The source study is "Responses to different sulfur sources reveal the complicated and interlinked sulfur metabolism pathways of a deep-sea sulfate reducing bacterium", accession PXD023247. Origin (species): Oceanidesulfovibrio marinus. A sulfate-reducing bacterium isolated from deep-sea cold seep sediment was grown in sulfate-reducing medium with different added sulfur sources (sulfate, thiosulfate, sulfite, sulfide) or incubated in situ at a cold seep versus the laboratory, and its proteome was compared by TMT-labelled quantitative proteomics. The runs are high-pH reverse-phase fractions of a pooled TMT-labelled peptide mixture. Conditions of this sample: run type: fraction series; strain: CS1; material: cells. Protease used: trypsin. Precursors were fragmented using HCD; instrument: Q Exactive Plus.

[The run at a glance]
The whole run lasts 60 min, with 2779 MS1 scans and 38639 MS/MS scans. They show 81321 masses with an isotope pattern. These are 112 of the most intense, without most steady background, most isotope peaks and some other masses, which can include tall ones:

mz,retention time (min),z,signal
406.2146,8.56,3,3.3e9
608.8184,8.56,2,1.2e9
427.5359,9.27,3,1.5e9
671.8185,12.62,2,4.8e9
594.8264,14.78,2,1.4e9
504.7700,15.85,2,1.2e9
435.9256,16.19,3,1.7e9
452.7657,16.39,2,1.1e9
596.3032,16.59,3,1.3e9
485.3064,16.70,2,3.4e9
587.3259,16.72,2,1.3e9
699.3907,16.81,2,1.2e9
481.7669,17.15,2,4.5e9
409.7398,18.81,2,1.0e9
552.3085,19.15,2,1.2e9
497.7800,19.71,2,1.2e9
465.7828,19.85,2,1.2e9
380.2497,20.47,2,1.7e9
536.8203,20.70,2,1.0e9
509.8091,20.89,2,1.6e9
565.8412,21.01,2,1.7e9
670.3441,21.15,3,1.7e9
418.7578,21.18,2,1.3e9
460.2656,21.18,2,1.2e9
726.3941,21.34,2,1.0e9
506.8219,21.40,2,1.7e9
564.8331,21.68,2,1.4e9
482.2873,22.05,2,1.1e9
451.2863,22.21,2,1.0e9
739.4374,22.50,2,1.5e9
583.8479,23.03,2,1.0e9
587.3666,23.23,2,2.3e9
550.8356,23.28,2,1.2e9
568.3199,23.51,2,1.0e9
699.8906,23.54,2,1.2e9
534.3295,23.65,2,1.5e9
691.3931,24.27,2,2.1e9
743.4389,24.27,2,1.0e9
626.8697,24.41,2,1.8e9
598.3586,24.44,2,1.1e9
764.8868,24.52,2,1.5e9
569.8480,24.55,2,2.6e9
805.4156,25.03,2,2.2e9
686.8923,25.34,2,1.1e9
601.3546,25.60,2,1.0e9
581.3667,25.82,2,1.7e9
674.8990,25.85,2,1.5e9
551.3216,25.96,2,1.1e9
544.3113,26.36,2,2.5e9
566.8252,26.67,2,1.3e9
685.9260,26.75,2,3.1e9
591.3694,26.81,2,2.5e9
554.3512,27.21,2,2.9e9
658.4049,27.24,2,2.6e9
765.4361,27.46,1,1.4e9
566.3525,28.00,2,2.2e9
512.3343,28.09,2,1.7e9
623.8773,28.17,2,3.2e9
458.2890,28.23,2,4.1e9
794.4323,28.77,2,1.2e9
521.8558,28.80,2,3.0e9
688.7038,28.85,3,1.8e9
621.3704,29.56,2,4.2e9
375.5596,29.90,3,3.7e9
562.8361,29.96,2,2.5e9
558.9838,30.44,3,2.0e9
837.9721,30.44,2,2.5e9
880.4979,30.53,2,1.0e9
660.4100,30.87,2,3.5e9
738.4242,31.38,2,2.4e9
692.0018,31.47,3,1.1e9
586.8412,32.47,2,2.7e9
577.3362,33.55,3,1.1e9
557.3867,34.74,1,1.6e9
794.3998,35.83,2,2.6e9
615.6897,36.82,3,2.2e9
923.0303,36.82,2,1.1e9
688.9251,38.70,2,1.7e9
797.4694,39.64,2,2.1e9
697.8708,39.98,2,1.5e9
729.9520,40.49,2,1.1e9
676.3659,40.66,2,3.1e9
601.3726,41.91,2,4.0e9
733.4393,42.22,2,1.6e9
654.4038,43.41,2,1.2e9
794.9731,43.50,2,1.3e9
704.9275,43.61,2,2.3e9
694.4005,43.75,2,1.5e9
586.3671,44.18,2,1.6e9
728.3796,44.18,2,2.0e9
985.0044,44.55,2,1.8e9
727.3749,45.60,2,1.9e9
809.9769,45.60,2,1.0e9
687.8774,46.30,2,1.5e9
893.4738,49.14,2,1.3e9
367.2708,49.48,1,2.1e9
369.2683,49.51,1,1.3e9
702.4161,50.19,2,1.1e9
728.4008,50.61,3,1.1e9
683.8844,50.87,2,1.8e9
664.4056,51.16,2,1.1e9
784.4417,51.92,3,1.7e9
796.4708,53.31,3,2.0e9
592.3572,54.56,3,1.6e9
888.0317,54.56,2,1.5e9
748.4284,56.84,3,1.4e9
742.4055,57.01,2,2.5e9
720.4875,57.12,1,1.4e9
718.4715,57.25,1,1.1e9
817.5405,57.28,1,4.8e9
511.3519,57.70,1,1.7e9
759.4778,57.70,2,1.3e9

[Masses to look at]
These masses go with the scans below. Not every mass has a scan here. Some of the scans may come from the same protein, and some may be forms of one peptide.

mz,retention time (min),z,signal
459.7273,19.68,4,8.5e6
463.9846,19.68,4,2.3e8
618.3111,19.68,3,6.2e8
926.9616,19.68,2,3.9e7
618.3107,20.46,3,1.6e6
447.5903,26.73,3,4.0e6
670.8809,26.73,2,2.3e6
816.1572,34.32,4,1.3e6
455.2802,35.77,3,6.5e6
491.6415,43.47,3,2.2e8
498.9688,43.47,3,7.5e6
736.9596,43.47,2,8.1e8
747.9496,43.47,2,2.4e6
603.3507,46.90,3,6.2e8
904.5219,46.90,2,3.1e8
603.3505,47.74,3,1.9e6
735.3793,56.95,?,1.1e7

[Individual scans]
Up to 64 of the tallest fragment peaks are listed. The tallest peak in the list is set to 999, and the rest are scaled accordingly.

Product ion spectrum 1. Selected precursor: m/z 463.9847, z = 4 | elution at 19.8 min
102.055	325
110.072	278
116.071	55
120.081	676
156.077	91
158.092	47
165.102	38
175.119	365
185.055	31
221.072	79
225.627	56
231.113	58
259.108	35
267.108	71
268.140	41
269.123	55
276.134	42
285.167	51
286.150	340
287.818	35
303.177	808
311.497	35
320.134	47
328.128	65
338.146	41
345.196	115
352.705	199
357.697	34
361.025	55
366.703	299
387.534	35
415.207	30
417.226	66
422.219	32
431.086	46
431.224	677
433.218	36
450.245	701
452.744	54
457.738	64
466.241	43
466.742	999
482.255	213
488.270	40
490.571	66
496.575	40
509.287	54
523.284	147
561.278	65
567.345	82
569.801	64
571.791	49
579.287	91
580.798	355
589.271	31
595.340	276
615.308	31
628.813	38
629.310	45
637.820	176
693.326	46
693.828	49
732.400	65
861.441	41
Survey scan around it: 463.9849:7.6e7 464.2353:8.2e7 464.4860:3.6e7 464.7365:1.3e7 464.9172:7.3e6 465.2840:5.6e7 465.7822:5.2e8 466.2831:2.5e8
Annotated peaks: y_1 = 175.12; y_2 = 303.18; y_3 = 450.25; y_3²⁺ = 225.63; y_4 = 579.29; y_5 = 693.33; b_1 = 345.20; b_2 = 482.26; b_3 = 595.34; b_4 = 732.40; b_4²⁺ = 366.70; b_5 = 861.44; b_5²⁺ = 431.22; b_5³⁺ = 287.82; b_6²⁺ = 466.74; b_6³⁺ = 311.50; b_7²⁺ = 523.28; b_8²⁺ = 580.80; b_8³⁺ = 387.53; b_9²⁺ = 637.82; y_1-NH3 = 158.09; y_2-H2O = 285.17; y_2-NH3 = 286.15; y_3-NH3 = 433.22; y_4-H2O = 561.28; b_4-H2O²⁺ = 357.70; b_5-H2O²⁺ = 422.22; b_6-H2O²⁺ = 457.74; b_8-H2O²⁺ = 571.79; b_9-H2O²⁺ = 628.81; b_9-NH3²⁺ = 629.31; b_10-NH3²⁺ = 693.83; a_3 = 567.35; internal-HE = 267.11; internal-FQ = 276.13; internal-HEA-H2O = 320.13; internal-HEA = 338.15; imm(E) = 102.06; imm(H) = 110.07; imm(F) = 120.08
Ranked matches:
1. [+229.1629]-DHIHEALDNEFQR, 0.99

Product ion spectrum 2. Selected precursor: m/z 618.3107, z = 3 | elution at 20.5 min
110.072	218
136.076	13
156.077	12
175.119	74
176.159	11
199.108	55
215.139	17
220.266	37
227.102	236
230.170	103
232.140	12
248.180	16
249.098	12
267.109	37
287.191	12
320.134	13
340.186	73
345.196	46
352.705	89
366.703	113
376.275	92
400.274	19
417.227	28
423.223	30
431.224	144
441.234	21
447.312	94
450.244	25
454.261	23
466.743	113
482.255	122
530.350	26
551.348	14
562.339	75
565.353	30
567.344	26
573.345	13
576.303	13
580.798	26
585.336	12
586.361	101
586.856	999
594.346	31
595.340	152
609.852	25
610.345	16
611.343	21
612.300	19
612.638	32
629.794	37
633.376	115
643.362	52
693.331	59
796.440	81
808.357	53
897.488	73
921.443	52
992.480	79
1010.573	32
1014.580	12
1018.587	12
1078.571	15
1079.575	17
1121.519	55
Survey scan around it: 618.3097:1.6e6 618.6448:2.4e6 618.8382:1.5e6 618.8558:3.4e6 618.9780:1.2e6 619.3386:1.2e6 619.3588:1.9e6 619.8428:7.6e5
Same neutral mass as scan 1, in a different charge state. The peaks in common include scan 1's b_3, b_4²⁺, b_5²⁺, b_6²⁺, b_8²⁺, y_1, y_3 and y_5.
Annotated peaks: y_1 = 175.12; y_3 = 450.24; y_5 = 693.33; y_6 = 808.36; y_7 = 921.44; y_8 = 992.48; y_9 = 1121.52; y_10²⁺ = 629.79; b_1 = 345.20; b_2 = 482.26; b_3 = 595.34; b_4²⁺ = 366.70; b_5²⁺ = 431.22; b_6²⁺ = 466.74; b_8²⁺ = 580.80; a_2 = 454.26; a_3 = 567.34; precursor-H2O³⁺ = 612.30; precursor-NH3³⁺ = 612.64; imm(H) = 110.07; tag ion = 230.17
Ranked matches:
1. [+229.1629]-DHIHEALDNEFQR, 0.99

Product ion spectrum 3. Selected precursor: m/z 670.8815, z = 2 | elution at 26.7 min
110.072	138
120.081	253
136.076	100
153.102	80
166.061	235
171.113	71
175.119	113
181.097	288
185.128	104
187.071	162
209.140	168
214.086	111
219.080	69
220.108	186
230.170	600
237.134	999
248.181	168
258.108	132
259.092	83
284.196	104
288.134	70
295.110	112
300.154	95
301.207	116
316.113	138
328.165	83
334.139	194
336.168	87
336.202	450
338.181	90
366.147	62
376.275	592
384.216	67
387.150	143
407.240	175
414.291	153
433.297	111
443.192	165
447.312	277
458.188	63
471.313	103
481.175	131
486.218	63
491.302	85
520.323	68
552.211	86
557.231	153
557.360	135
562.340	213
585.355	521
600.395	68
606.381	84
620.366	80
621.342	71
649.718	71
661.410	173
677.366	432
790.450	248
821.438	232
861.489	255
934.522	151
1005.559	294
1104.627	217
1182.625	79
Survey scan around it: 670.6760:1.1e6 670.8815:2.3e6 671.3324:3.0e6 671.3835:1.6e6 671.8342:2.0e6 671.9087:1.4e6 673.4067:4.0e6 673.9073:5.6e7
Annotated peaks: y_1 = 376.28; y_2 = 491.30; y_4 = 661.41; y_5 = 821.44; y_6 = 934.52; y_7 = 1005.56; y_8 = 1104.63; y_9²⁺ = 621.34; b_2 = 237.13; b_3 = 336.20; b_4 = 407.24; b_5 = 520.32; a_2 = 209.14; internal-VAL = 284.20; imm(H) = 110.07; tag ion = 230.17
Ranked matches:
1. VHVALC[+57.0215]GLDK[+229.1629], 0.99

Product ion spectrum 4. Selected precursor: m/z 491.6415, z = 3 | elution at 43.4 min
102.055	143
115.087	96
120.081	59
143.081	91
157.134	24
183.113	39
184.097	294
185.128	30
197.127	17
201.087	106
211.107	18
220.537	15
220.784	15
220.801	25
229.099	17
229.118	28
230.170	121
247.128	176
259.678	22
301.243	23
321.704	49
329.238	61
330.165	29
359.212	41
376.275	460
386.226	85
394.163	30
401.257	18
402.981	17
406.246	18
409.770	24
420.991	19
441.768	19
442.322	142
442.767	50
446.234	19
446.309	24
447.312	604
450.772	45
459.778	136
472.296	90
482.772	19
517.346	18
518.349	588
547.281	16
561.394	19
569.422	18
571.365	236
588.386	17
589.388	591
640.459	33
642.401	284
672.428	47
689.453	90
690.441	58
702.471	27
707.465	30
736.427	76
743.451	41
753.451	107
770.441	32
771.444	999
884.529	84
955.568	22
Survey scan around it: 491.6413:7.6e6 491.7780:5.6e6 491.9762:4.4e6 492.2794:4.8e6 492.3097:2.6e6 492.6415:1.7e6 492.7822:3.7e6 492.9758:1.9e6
Annotated peaks: y_1 = 376.28; y_2 = 447.31; y_3 = 518.35; y_3²⁺ = 259.68; y_4 = 589.39; y_5 = 702.47; b_1 = 359.21; b_2 = 472.30; b_3 = 571.37; b_4 = 642.40; b_5 = 771.44; b_6 = 884.53; b_7 = 955.57; a_5 = 743.45; internal-AA-CO = 115.09; internal-AA = 143.08; internal-IA-CO = 157.13; internal-IA = 185.13; internal-AE = 201.09; imm(E) = 102.06; tag ion = 230.17
Ranked matches:
1. [+229.1629]-ELVAEIAAAK[+229.1629], 0.99
Probably co-isolated: [+229.1629]-LLIAVADTPSSR [z=3] - y_4 = 446.23; y_5 = 547.28; b_3 = 569.42; b_4 = 640.46

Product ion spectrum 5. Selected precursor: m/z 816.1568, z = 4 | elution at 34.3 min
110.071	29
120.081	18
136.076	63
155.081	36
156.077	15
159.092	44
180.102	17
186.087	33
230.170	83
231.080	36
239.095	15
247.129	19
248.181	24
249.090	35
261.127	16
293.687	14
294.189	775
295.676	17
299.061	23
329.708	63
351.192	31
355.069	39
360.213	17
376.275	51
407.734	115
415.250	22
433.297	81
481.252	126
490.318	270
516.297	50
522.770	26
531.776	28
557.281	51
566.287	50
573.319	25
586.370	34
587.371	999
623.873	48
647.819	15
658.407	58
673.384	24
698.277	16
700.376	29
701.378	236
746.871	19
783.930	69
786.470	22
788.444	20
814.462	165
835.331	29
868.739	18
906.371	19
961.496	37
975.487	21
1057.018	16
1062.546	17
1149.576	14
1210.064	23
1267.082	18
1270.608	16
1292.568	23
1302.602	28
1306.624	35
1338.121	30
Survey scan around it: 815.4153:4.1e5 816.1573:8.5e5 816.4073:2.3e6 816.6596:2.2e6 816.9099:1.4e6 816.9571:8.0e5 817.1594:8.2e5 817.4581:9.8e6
Annotated peaks: y_1 = 376.28; y_2 = 433.30; y_3 = 490.32; y_4 = 587.37; y_4²⁺ = 294.19; y_5 = 658.41; y_5²⁺ = 329.71; y_13²⁺ = 746.87; y_17²⁺ = 975.49; y_18²⁺ = 1057.02; b_2 = 415.25; b_3 = 516.30; b_4 = 573.32; b_5 = 701.38; b_6 = 814.46; b_7 = 961.50; b_8 = 1062.55; b_9 = 1149.58; b_20²⁺ = 1210.06; b_21²⁺ = 1267.08; b_22²⁺ = 1302.60; b_23²⁺ = 1338.12; a_5 = 673.38; a_6 = 786.47; internal-GP = 155.08; internal-GQ = 186.09; internal-M[+15.9949]T-H2O = 231.08; internal-M[+15.9949]T = 249.09; internal-IM[+15.9949] = 261.13; imm(H) = 110.07; imm(Y) = 136.08; imm(W) = 159.09; tag ion = 230.17
Ranked matches:
1. [+229.1629]-NATGQIM[+15.9949]TSYGTWIHGPNEDNAAPGGK[+229.1629], 0.99

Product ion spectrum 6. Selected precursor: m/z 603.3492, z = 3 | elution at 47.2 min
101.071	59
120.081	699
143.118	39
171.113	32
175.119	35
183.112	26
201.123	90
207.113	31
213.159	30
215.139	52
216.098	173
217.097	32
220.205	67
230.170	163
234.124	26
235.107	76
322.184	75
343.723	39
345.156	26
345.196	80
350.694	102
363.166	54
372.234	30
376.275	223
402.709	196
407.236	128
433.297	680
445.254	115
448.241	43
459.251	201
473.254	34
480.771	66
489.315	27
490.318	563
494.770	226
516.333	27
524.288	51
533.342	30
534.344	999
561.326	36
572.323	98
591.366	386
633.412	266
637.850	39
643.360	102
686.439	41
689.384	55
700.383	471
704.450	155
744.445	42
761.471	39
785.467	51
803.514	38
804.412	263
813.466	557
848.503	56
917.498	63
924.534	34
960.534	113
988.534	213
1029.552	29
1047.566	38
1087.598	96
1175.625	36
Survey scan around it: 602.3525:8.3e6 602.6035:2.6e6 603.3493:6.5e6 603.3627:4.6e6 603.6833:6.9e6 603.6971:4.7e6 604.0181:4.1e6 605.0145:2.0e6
Annotated peaks: y_1 = 376.28; y_2 = 433.30; y_3 = 534.34; y_4 = 633.41; y_5 = 761.47; y_6 = 848.50; b_1 = 345.20; b_2 = 473.25; b_3 = 572.32; b_4 = 643.36; b_5 = 700.38; b_6 = 813.47; b_7 = 960.53; b_8 = 1047.57; b_9 = 1175.63; y_3-H2O = 516.33; y_5-NH3 = 744.45; y_5-H2O²⁺ = 372.23; b_8-H2O = 1029.55; a_6 = 785.47; internal-VA-CO = 143.12; internal-VA = 171.11; internal-VT-H2O = 183.11; internal-VT = 201.12; internal-FS-CO = 207.11; internal-SQ = 216.10; internal-FS-H2O = 217.10; internal-FS = 235.11; internal-FSQ-H2O = 345.16; internal-FSQ = 363.17; imm(Q) = 101.07; imm(F) = 120.08; tag ion = 230.17
Ranked matches:
1. [+229.1629]-DQVAGLFSQVTGK[+229.1629], 0.99

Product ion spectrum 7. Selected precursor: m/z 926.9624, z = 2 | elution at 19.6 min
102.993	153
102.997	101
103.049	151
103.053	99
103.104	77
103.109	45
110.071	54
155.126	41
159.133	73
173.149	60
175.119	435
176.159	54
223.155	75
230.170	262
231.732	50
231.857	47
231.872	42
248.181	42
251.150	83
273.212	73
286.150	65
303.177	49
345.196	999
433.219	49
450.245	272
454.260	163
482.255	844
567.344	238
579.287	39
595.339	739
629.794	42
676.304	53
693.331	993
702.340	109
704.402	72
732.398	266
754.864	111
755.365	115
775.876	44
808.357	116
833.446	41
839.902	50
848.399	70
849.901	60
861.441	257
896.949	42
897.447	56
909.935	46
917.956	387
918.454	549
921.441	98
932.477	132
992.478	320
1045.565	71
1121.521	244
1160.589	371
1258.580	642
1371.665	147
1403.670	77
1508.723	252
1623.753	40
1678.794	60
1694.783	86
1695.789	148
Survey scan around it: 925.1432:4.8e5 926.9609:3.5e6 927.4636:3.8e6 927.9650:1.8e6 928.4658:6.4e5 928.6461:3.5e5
Same neutral mass as scan 2, in a different charge state. Recurring here: scan 2's y_1, y_3, y_5, y_6, y_7, y_8, y_9 and y_10²⁺.
Annotated peaks: y_1 = 175.12; y_2 = 303.18; y_3 = 450.25; y_4 = 579.29; y_5 = 693.33; y_6 = 808.36; y_7 = 921.44; y_8 = 992.48; y_9 = 1121.52; y_10 = 1258.58; y_10²⁺ = 629.79; y_11 = 1371.67; y_12 = 1508.72; y_12²⁺ = 754.86; b_1 = 345.20; b_2 = 482.26; b_3 = 595.34; b_4 = 732.40; b_5 = 861.44; b_6 = 932.48; b_7 = 1045.57; b_8 = 1160.59; b_10 = 1403.67; b_10²⁺ = 702.34; b_11²⁺ = 775.88; b_12 = 1678.79; b_12²⁺ = 839.90; y_2-NH3 = 286.15; y_3-NH3 = 433.22; y_5-NH3 = 676.30; a_2 = 454.26; a_3 = 567.34; a_4 = 704.40; a_5 = 833.45; precursor-H2O²⁺ = 917.96; precursor-NH3²⁺ = 918.45; internal-HI-CO = 223.16; internal-HI = 251.15; imm(H) = 110.07; tag ion = 230.17; y_12²⁺+i = 755.37
Ranked matches:
1. [+229.1629]-DHIHEALDNEFQR, 0.99

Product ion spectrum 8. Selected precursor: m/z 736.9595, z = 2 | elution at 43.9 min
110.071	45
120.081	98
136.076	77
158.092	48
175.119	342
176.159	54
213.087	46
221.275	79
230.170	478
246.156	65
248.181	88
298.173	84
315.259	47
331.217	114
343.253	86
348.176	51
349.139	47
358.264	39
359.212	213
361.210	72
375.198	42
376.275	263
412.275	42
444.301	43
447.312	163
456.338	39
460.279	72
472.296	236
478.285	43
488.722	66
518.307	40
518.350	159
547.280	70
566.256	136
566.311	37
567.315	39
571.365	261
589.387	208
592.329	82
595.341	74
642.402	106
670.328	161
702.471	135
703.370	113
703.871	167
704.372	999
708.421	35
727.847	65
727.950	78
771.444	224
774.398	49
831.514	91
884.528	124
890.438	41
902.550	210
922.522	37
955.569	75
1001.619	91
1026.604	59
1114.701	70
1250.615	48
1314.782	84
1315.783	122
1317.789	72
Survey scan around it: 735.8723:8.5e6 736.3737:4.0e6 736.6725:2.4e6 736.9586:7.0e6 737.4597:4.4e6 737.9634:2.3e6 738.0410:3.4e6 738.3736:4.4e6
The same neutral mass as scan 4, in a different charge state. Recurring here: that scan's b_5, b_6, b_7, y_1, y_2, y_3, y_4 and y_5.
Annotated peaks: y_1 = 376.28; y_2 = 447.31; y_3 = 518.35; y_4 = 589.39; y_5 = 702.47; y_6 = 831.51; y_7 = 902.55; y_8 = 1001.62; y_9 = 1114.70; b_1 = 359.21; b_2 = 472.30; b_3 = 571.37; b_4 = 642.40; b_5 = 771.44; b_6 = 884.53; b_7 = 955.57; b_8 = 1026.60; y_1-H2O = 358.26; a_1 = 331.22; a_2 = 444.30; precursor-H2O²⁺ = 727.95; tag ion = 230.17
Ranked matches:
1. [+229.1629]-ELVAEIAAAK[+229.1629], 0.99

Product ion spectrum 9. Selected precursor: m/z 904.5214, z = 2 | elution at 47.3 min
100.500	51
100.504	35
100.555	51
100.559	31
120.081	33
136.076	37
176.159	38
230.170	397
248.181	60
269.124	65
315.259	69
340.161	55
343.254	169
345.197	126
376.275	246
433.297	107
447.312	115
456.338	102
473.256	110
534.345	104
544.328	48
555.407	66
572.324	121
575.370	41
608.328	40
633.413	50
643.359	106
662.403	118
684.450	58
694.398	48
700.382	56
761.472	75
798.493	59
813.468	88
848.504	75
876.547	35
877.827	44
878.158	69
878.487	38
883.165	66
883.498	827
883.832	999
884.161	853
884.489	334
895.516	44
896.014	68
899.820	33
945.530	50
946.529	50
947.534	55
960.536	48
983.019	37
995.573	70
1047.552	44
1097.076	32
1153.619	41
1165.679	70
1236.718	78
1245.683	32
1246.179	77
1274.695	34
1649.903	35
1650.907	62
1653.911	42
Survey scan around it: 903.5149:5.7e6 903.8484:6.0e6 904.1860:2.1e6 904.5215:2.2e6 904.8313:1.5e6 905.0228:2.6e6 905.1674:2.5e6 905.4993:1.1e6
Same neutral mass as scan 6, at another charge and at about the same time. Shared peaks include that scan's b_6, b_7, y_1, y_2, y_3, y_4, y_5 and y_6.
Annotated peaks: y_1 = 376.28; y_2 = 433.30; y_3 = 534.35; y_4 = 633.41; y_5 = 761.47; y_6 = 848.50; y_7 = 995.57; y_9 = 1165.68; y_10 = 1236.72; b_1 = 345.20; b_2 = 473.26; b_3 = 572.32; b_4 = 643.36; b_5 = 700.38; b_6 = 813.47; b_7 = 960.54; b_10 = 1274.70; a_3 = 544.33; precursor-H2O²⁺ = 895.52; precursor-NH3²⁺ = 896.01; imm(F) = 120.08; tag ion = 230.17
Ranked matches:
1. [+229.1629]-DQVAGLFSQVTGK[+229.1629], 0.99

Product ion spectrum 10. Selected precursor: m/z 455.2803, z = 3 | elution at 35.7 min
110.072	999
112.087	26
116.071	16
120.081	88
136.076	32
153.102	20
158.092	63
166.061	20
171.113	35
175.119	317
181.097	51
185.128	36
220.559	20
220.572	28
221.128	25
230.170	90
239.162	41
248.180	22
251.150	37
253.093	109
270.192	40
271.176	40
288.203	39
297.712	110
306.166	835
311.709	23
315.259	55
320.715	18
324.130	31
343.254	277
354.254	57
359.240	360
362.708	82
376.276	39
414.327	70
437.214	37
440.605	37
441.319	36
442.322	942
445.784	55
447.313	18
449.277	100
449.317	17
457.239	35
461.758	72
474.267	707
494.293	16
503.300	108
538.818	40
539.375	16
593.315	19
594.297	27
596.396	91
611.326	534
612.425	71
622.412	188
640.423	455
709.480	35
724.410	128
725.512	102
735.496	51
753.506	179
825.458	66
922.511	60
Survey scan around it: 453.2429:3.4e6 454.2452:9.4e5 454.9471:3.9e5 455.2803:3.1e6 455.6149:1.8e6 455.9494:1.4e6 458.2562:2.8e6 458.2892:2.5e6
Annotated peaks: y_1 = 175.12; y_2 = 288.20; y_3 = 359.24; y_4 = 474.27; y_5 = 611.33; y_5²⁺ = 306.17; y_6 = 724.41; y_6²⁺ = 362.71; y_7 = 825.46; y_8 = 922.51; y_8²⁺ = 461.76; b_1 = 343.25; b_2 = 442.32; b_3 = 539.38; b_4 = 640.42; b_5 = 753.51; b_6²⁺ = 445.78; b_7²⁺ = 503.30; b_8²⁺ = 538.82; y_1-NH3 = 158.09; y_2-H2O = 270.19; y_2-NH3 = 271.18; y_4-NH3 = 457.24; y_5-H2O = 593.32; y_5-NH3 = 594.30; b_4-H2O = 622.41; b_5-H2O = 735.50; b_7-H2O²⁺ = 494.29; a_1 = 315.26; a_2 = 414.33; a_4 = 612.43; a_5 = 725.51; precursor-H2O³⁺ = 449.28; internal-AL = 185.13; internal-LH = 251.15; internal-HD = 253.09; internal-HDA = 324.13; internal-LHDA = 437.21; imm(H) = 110.07; imm(R-NH3) = 112.09; tag ion = 230.17
Ranked matches:
1. [+229.1629]-LVPTLHDALR, 0.99

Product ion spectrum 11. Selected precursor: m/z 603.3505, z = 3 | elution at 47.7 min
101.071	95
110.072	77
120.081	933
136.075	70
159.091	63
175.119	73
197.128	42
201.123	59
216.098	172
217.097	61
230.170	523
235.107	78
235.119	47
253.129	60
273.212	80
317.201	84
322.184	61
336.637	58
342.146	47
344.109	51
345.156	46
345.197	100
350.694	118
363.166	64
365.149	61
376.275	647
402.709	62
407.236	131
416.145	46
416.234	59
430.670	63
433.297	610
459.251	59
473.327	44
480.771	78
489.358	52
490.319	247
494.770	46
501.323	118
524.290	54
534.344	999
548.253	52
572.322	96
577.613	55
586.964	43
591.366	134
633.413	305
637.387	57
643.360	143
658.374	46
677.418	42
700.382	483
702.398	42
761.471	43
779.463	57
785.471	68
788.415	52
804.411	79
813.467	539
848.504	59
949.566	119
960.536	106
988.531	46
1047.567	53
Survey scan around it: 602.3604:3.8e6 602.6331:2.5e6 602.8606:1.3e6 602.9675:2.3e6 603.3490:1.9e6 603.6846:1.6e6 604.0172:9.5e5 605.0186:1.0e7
Same neutral mass as scan 9, in a different charge state and at about the same time. The peaks in common include scan 9's b_6, b_7, y_1, y_2, y_3, y_4, y_5 and y_6.
Annotated peaks: y_1 = 376.28; y_2 = 433.30; y_3 = 534.34; y_4 = 633.41; y_5 = 761.47; y_6 = 848.50; b_1 = 345.20; b_3 = 572.32; b_4 = 643.36; b_5 = 700.38; b_6 = 813.47; b_7 = 960.54; b_8 = 1047.57; a_1 = 317.20; a_6 = 785.47; internal-VT = 201.12; internal-SQ = 216.10; internal-FS-H2O = 217.10; internal-FS = 235.11; internal-FSQ-H2O = 345.16; internal-FSQ = 363.17; imm(Q) = 101.07; imm(F) = 120.08; tag ion = 230.17
Ranked matches:
1. [+229.1629]-DQVAGLFSQVTGK[+229.1629], 0.99

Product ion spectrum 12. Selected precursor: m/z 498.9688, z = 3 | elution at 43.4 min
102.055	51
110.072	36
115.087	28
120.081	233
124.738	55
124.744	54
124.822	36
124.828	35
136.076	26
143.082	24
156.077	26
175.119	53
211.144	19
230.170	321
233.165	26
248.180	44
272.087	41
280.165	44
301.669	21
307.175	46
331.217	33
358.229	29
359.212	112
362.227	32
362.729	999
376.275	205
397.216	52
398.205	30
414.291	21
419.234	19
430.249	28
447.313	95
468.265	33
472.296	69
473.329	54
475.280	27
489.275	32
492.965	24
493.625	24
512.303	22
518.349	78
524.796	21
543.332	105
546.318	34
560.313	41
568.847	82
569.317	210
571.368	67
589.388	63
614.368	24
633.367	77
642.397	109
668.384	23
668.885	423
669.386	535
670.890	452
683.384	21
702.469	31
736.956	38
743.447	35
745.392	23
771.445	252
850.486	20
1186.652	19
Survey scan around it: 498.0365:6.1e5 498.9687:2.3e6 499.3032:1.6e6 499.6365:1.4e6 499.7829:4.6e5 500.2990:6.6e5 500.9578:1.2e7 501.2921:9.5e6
Relative to scan 8, the neutral mass is about 21.98 Da heavier. Shared peaks include scan 8's b_2, b_3, b_4, y_1, y_2, y_3, y_4 and y_5.
Annotated peaks: y_1 = 376.28; y_2 = 447.31; y_3 = 518.35; y_4 = 589.39; y_5 = 702.47; y_8²⁺ = 512.30; y_9²⁺ = 568.85; b_1 = 359.21; b_2 = 472.30; b_3 = 571.37; b_4 = 642.40; a_1 = 331.22; precursor-H2O³⁺ = 492.97; imm(E) = 102.06; tag ion = 230.17
Ranked matches:
1. [+229.1629]-ELVAEIAAAK[+229.1629] with a sodium ion in place of a proton (+21.982 Da); the site is not settled, 0.90

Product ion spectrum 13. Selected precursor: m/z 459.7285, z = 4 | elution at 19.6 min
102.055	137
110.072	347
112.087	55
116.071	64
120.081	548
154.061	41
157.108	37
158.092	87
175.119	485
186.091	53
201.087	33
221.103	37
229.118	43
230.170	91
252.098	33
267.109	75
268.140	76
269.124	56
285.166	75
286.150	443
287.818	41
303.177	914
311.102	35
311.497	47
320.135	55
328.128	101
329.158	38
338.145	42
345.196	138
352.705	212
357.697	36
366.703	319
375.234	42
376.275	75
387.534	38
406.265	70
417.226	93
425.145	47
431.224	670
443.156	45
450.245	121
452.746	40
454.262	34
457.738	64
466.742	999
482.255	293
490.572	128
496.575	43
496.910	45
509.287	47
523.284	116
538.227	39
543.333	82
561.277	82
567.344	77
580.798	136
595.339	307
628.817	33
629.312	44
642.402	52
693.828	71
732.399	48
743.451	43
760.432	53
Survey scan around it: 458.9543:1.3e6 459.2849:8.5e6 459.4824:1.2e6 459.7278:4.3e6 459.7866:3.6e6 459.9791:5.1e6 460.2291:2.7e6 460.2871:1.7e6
Relative to scan 1, this peptide measures about 17.02 Da lighter. The peaks in common include that scan's b_6²⁺, b_6³⁺, b_7²⁺, b_8²⁺, b_8³⁺, y_1, y_2 and y_3. Moved by the same mass, divided by the ion's charge: scan 1's b_9²⁺ to 629.31.
Annotated peaks: y_1 = 175.12; y_2 = 303.18; y_3 = 450.25; b_1 = 345.20; b_2 = 482.26; b_3 = 595.34; b_4 = 732.40; b_4²⁺ = 366.70; b_5²⁺ = 431.22; b_5³⁺ = 287.82; b_6²⁺ = 466.74; b_6³⁺ = 311.50; b_7²⁺ = 523.28; b_8²⁺ = 580.80; b_8³⁺ = 387.53; b_9²⁺ = 629.31; b_10²⁺ = 693.83; y_1-H2O = 157.11; y_1-NH3 = 158.09; y_2-H2O = 285.17; y_2-NH3 = 286.15; y_4-H2O = 561.28; b_4-H2O²⁺ = 357.70; b_6-H2O²⁺ = 457.74; a_2 = 454.26; a_3 = 567.34; internal-EA = 201.09; internal-LD = 229.12; internal-HE = 267.11; internal-HEA-H2O = 320.14; internal-HEA = 338.15; imm(E) = 102.06; imm(H) = 110.07; imm(R-NH3) = 112.09; imm(F) = 120.08; tag ion = 230.17
Ranked matches:
1. [+229.1629]-DHIHEALDN[-17.0265]EFQR, 0.75

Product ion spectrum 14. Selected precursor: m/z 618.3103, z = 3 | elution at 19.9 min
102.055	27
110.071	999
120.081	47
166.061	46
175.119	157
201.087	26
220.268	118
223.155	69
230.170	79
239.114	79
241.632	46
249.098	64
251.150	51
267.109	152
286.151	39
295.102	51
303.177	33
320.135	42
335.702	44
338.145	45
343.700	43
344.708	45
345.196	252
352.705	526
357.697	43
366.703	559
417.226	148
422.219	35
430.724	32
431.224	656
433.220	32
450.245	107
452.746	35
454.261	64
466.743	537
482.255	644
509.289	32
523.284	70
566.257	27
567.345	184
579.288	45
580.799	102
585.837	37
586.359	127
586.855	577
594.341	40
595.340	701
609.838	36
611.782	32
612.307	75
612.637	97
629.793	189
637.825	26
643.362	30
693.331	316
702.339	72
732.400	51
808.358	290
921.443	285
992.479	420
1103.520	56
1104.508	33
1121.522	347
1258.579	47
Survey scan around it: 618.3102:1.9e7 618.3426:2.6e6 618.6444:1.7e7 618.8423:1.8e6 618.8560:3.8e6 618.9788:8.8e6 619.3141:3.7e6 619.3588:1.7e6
Same neutral mass as scan 1, at another charge and at about the same time. The peaks in common include that scan's b_7²⁺, b_8²⁺, b_9²⁺, y_1, y_2, y_3, y_4 and y_5.
Annotated peaks: y_1 = 175.12; y_2 = 303.18; y_3 = 450.25; y_4 = 579.29; y_5 = 693.33; y_6 = 808.36; y_7 = 921.44; y_8 = 992.48; y_9 = 1121.52; y_10 = 1258.58; y_10²⁺ = 629.79; b_1 = 345.20; b_2 = 482.26; b_2²⁺ = 241.63; b_3 = 595.34; b_4 = 732.40; b_4²⁺ = 366.70; b_5²⁺ = 431.22; b_6²⁺ = 466.74; b_7²⁺ = 523.28; b_8²⁺ = 580.80; b_9²⁺ = 637.83; b_10²⁺ = 702.34; y_2-NH3 = 286.15; y_3-NH3 = 433.22; y_9-H2O = 1103.52; b_4-H2O²⁺ = 357.70; b_5-H2O²⁺ = 422.22; a_2 = 454.26; a_3 = 567.35; precursor-H2O³⁺ = 612.31; precursor-NH3³⁺ = 612.64; internal-EA = 201.09; internal-HI-CO = 223.16; internal-HE-CO = 239.11; internal-HE-H2O = 249.10; internal-HI = 251.15; internal-HE = 267.11; internal-HEA-H2O = 320.14; internal-HEA = 338.15; imm(E) = 102.06; imm(H) = 110.07; imm(F) = 120.08; tag ion = 230.17
Ranked matches:
1. [+229.1629]-DHIHEALDNEFQR, 0.99

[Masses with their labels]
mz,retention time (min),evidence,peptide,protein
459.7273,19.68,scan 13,[+229.1629]-DHIHEALDN[-17.0265]EFQR (uncertain),"4Fe-4S dicluster domain-containing protein (A0ABX6NFS2), if the peptide is right"
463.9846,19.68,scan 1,[+229.1629]-DHIHEALDNEFQR,4Fe-4S dicluster domain-containing protein (A0ABX6NFS2)
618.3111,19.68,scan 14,[+229.1629]-DHIHEALDNEFQR,4Fe-4S dicluster domain-containing protein (A0ABX6NFS2)
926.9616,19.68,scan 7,[+229.1629]-DHIHEALDNEFQR,4Fe-4S dicluster domain-containing protein (A0ABX6NFS2)
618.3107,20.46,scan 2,[+229.1629]-DHIHEALDNEFQR,4Fe-4S dicluster domain-containing protein (A0ABX6NFS2)
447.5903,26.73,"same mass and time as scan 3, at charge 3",VHVALC[+57.0215]GLDK[+229.1629],4Fe-4S dicluster domain-containing protein (A0ABX6NFS2)
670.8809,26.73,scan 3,VHVALC[+57.0215]GLDK[+229.1629],4Fe-4S dicluster domain-containing protein (A0ABX6NFS2)
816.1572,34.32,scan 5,[+229.1629]-NATGQIM[+15.9949]TSYGTWIHGPNEDNAAPGGK[+229.1629],4Fe-4S dicluster domain-containing protein (A0ABX6NFS2)
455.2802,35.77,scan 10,[+229.1629]-LVPTLHDALR,4Fe-4S dicluster domain-containing protein (A0ABX6NFS2)
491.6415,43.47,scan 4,[+229.1629]-ELVAEIAAAK[+229.1629],4Fe-4S dicluster domain-containing protein (A0ABX6NFS2)
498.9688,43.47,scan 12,"[+229.1629]-ELVAEIAAAK[+229.1629], carrying a sodium ion in place of a proton (+21.982 Da) at an undetermined site",4Fe-4S dicluster domain-containing protein (A0ABX6NFS2)
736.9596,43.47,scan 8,[+229.1629]-ELVAEIAAAK[+229.1629],4Fe-4S dicluster domain-containing protein (A0ABX6NFS2)
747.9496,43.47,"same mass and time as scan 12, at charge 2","[+229.1629]-ELVAEIAAAK[+229.1629] plus a sodium ion in place of a proton (+21.982 Da), site not determined",4Fe-4S dicluster domain-containing protein (A0ABX6NFS2)
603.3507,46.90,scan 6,[+229.1629]-DQVAGLFSQVTGK[+229.1629],4Fe-4S dicluster domain-containing protein (A0ABX6NFS2)
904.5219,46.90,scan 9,[+229.1629]-DQVAGLFSQVTGK[+229.1629],4Fe-4S dicluster domain-containing protein (A0ABX6NFS2)
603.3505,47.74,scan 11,[+229.1629]-DQVAGLFSQVTGK[+229.1629],4Fe-4S dicluster domain-containing protein (A0ABX6NFS2)
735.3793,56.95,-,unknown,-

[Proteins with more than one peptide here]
- Scans 1, 2, 3, 4, 5, 6, 7, 8, 9, 10, 11, 12 and 14: 6 peptides of 4Fe-4S dicluster domain-containing protein (E8L03_10985, A0ABX6NFS2). These scans cover residues 12-24, 49-58, 162-174, 233-252 and 260-286 of its 722 residues. Scan 13 may belong here too.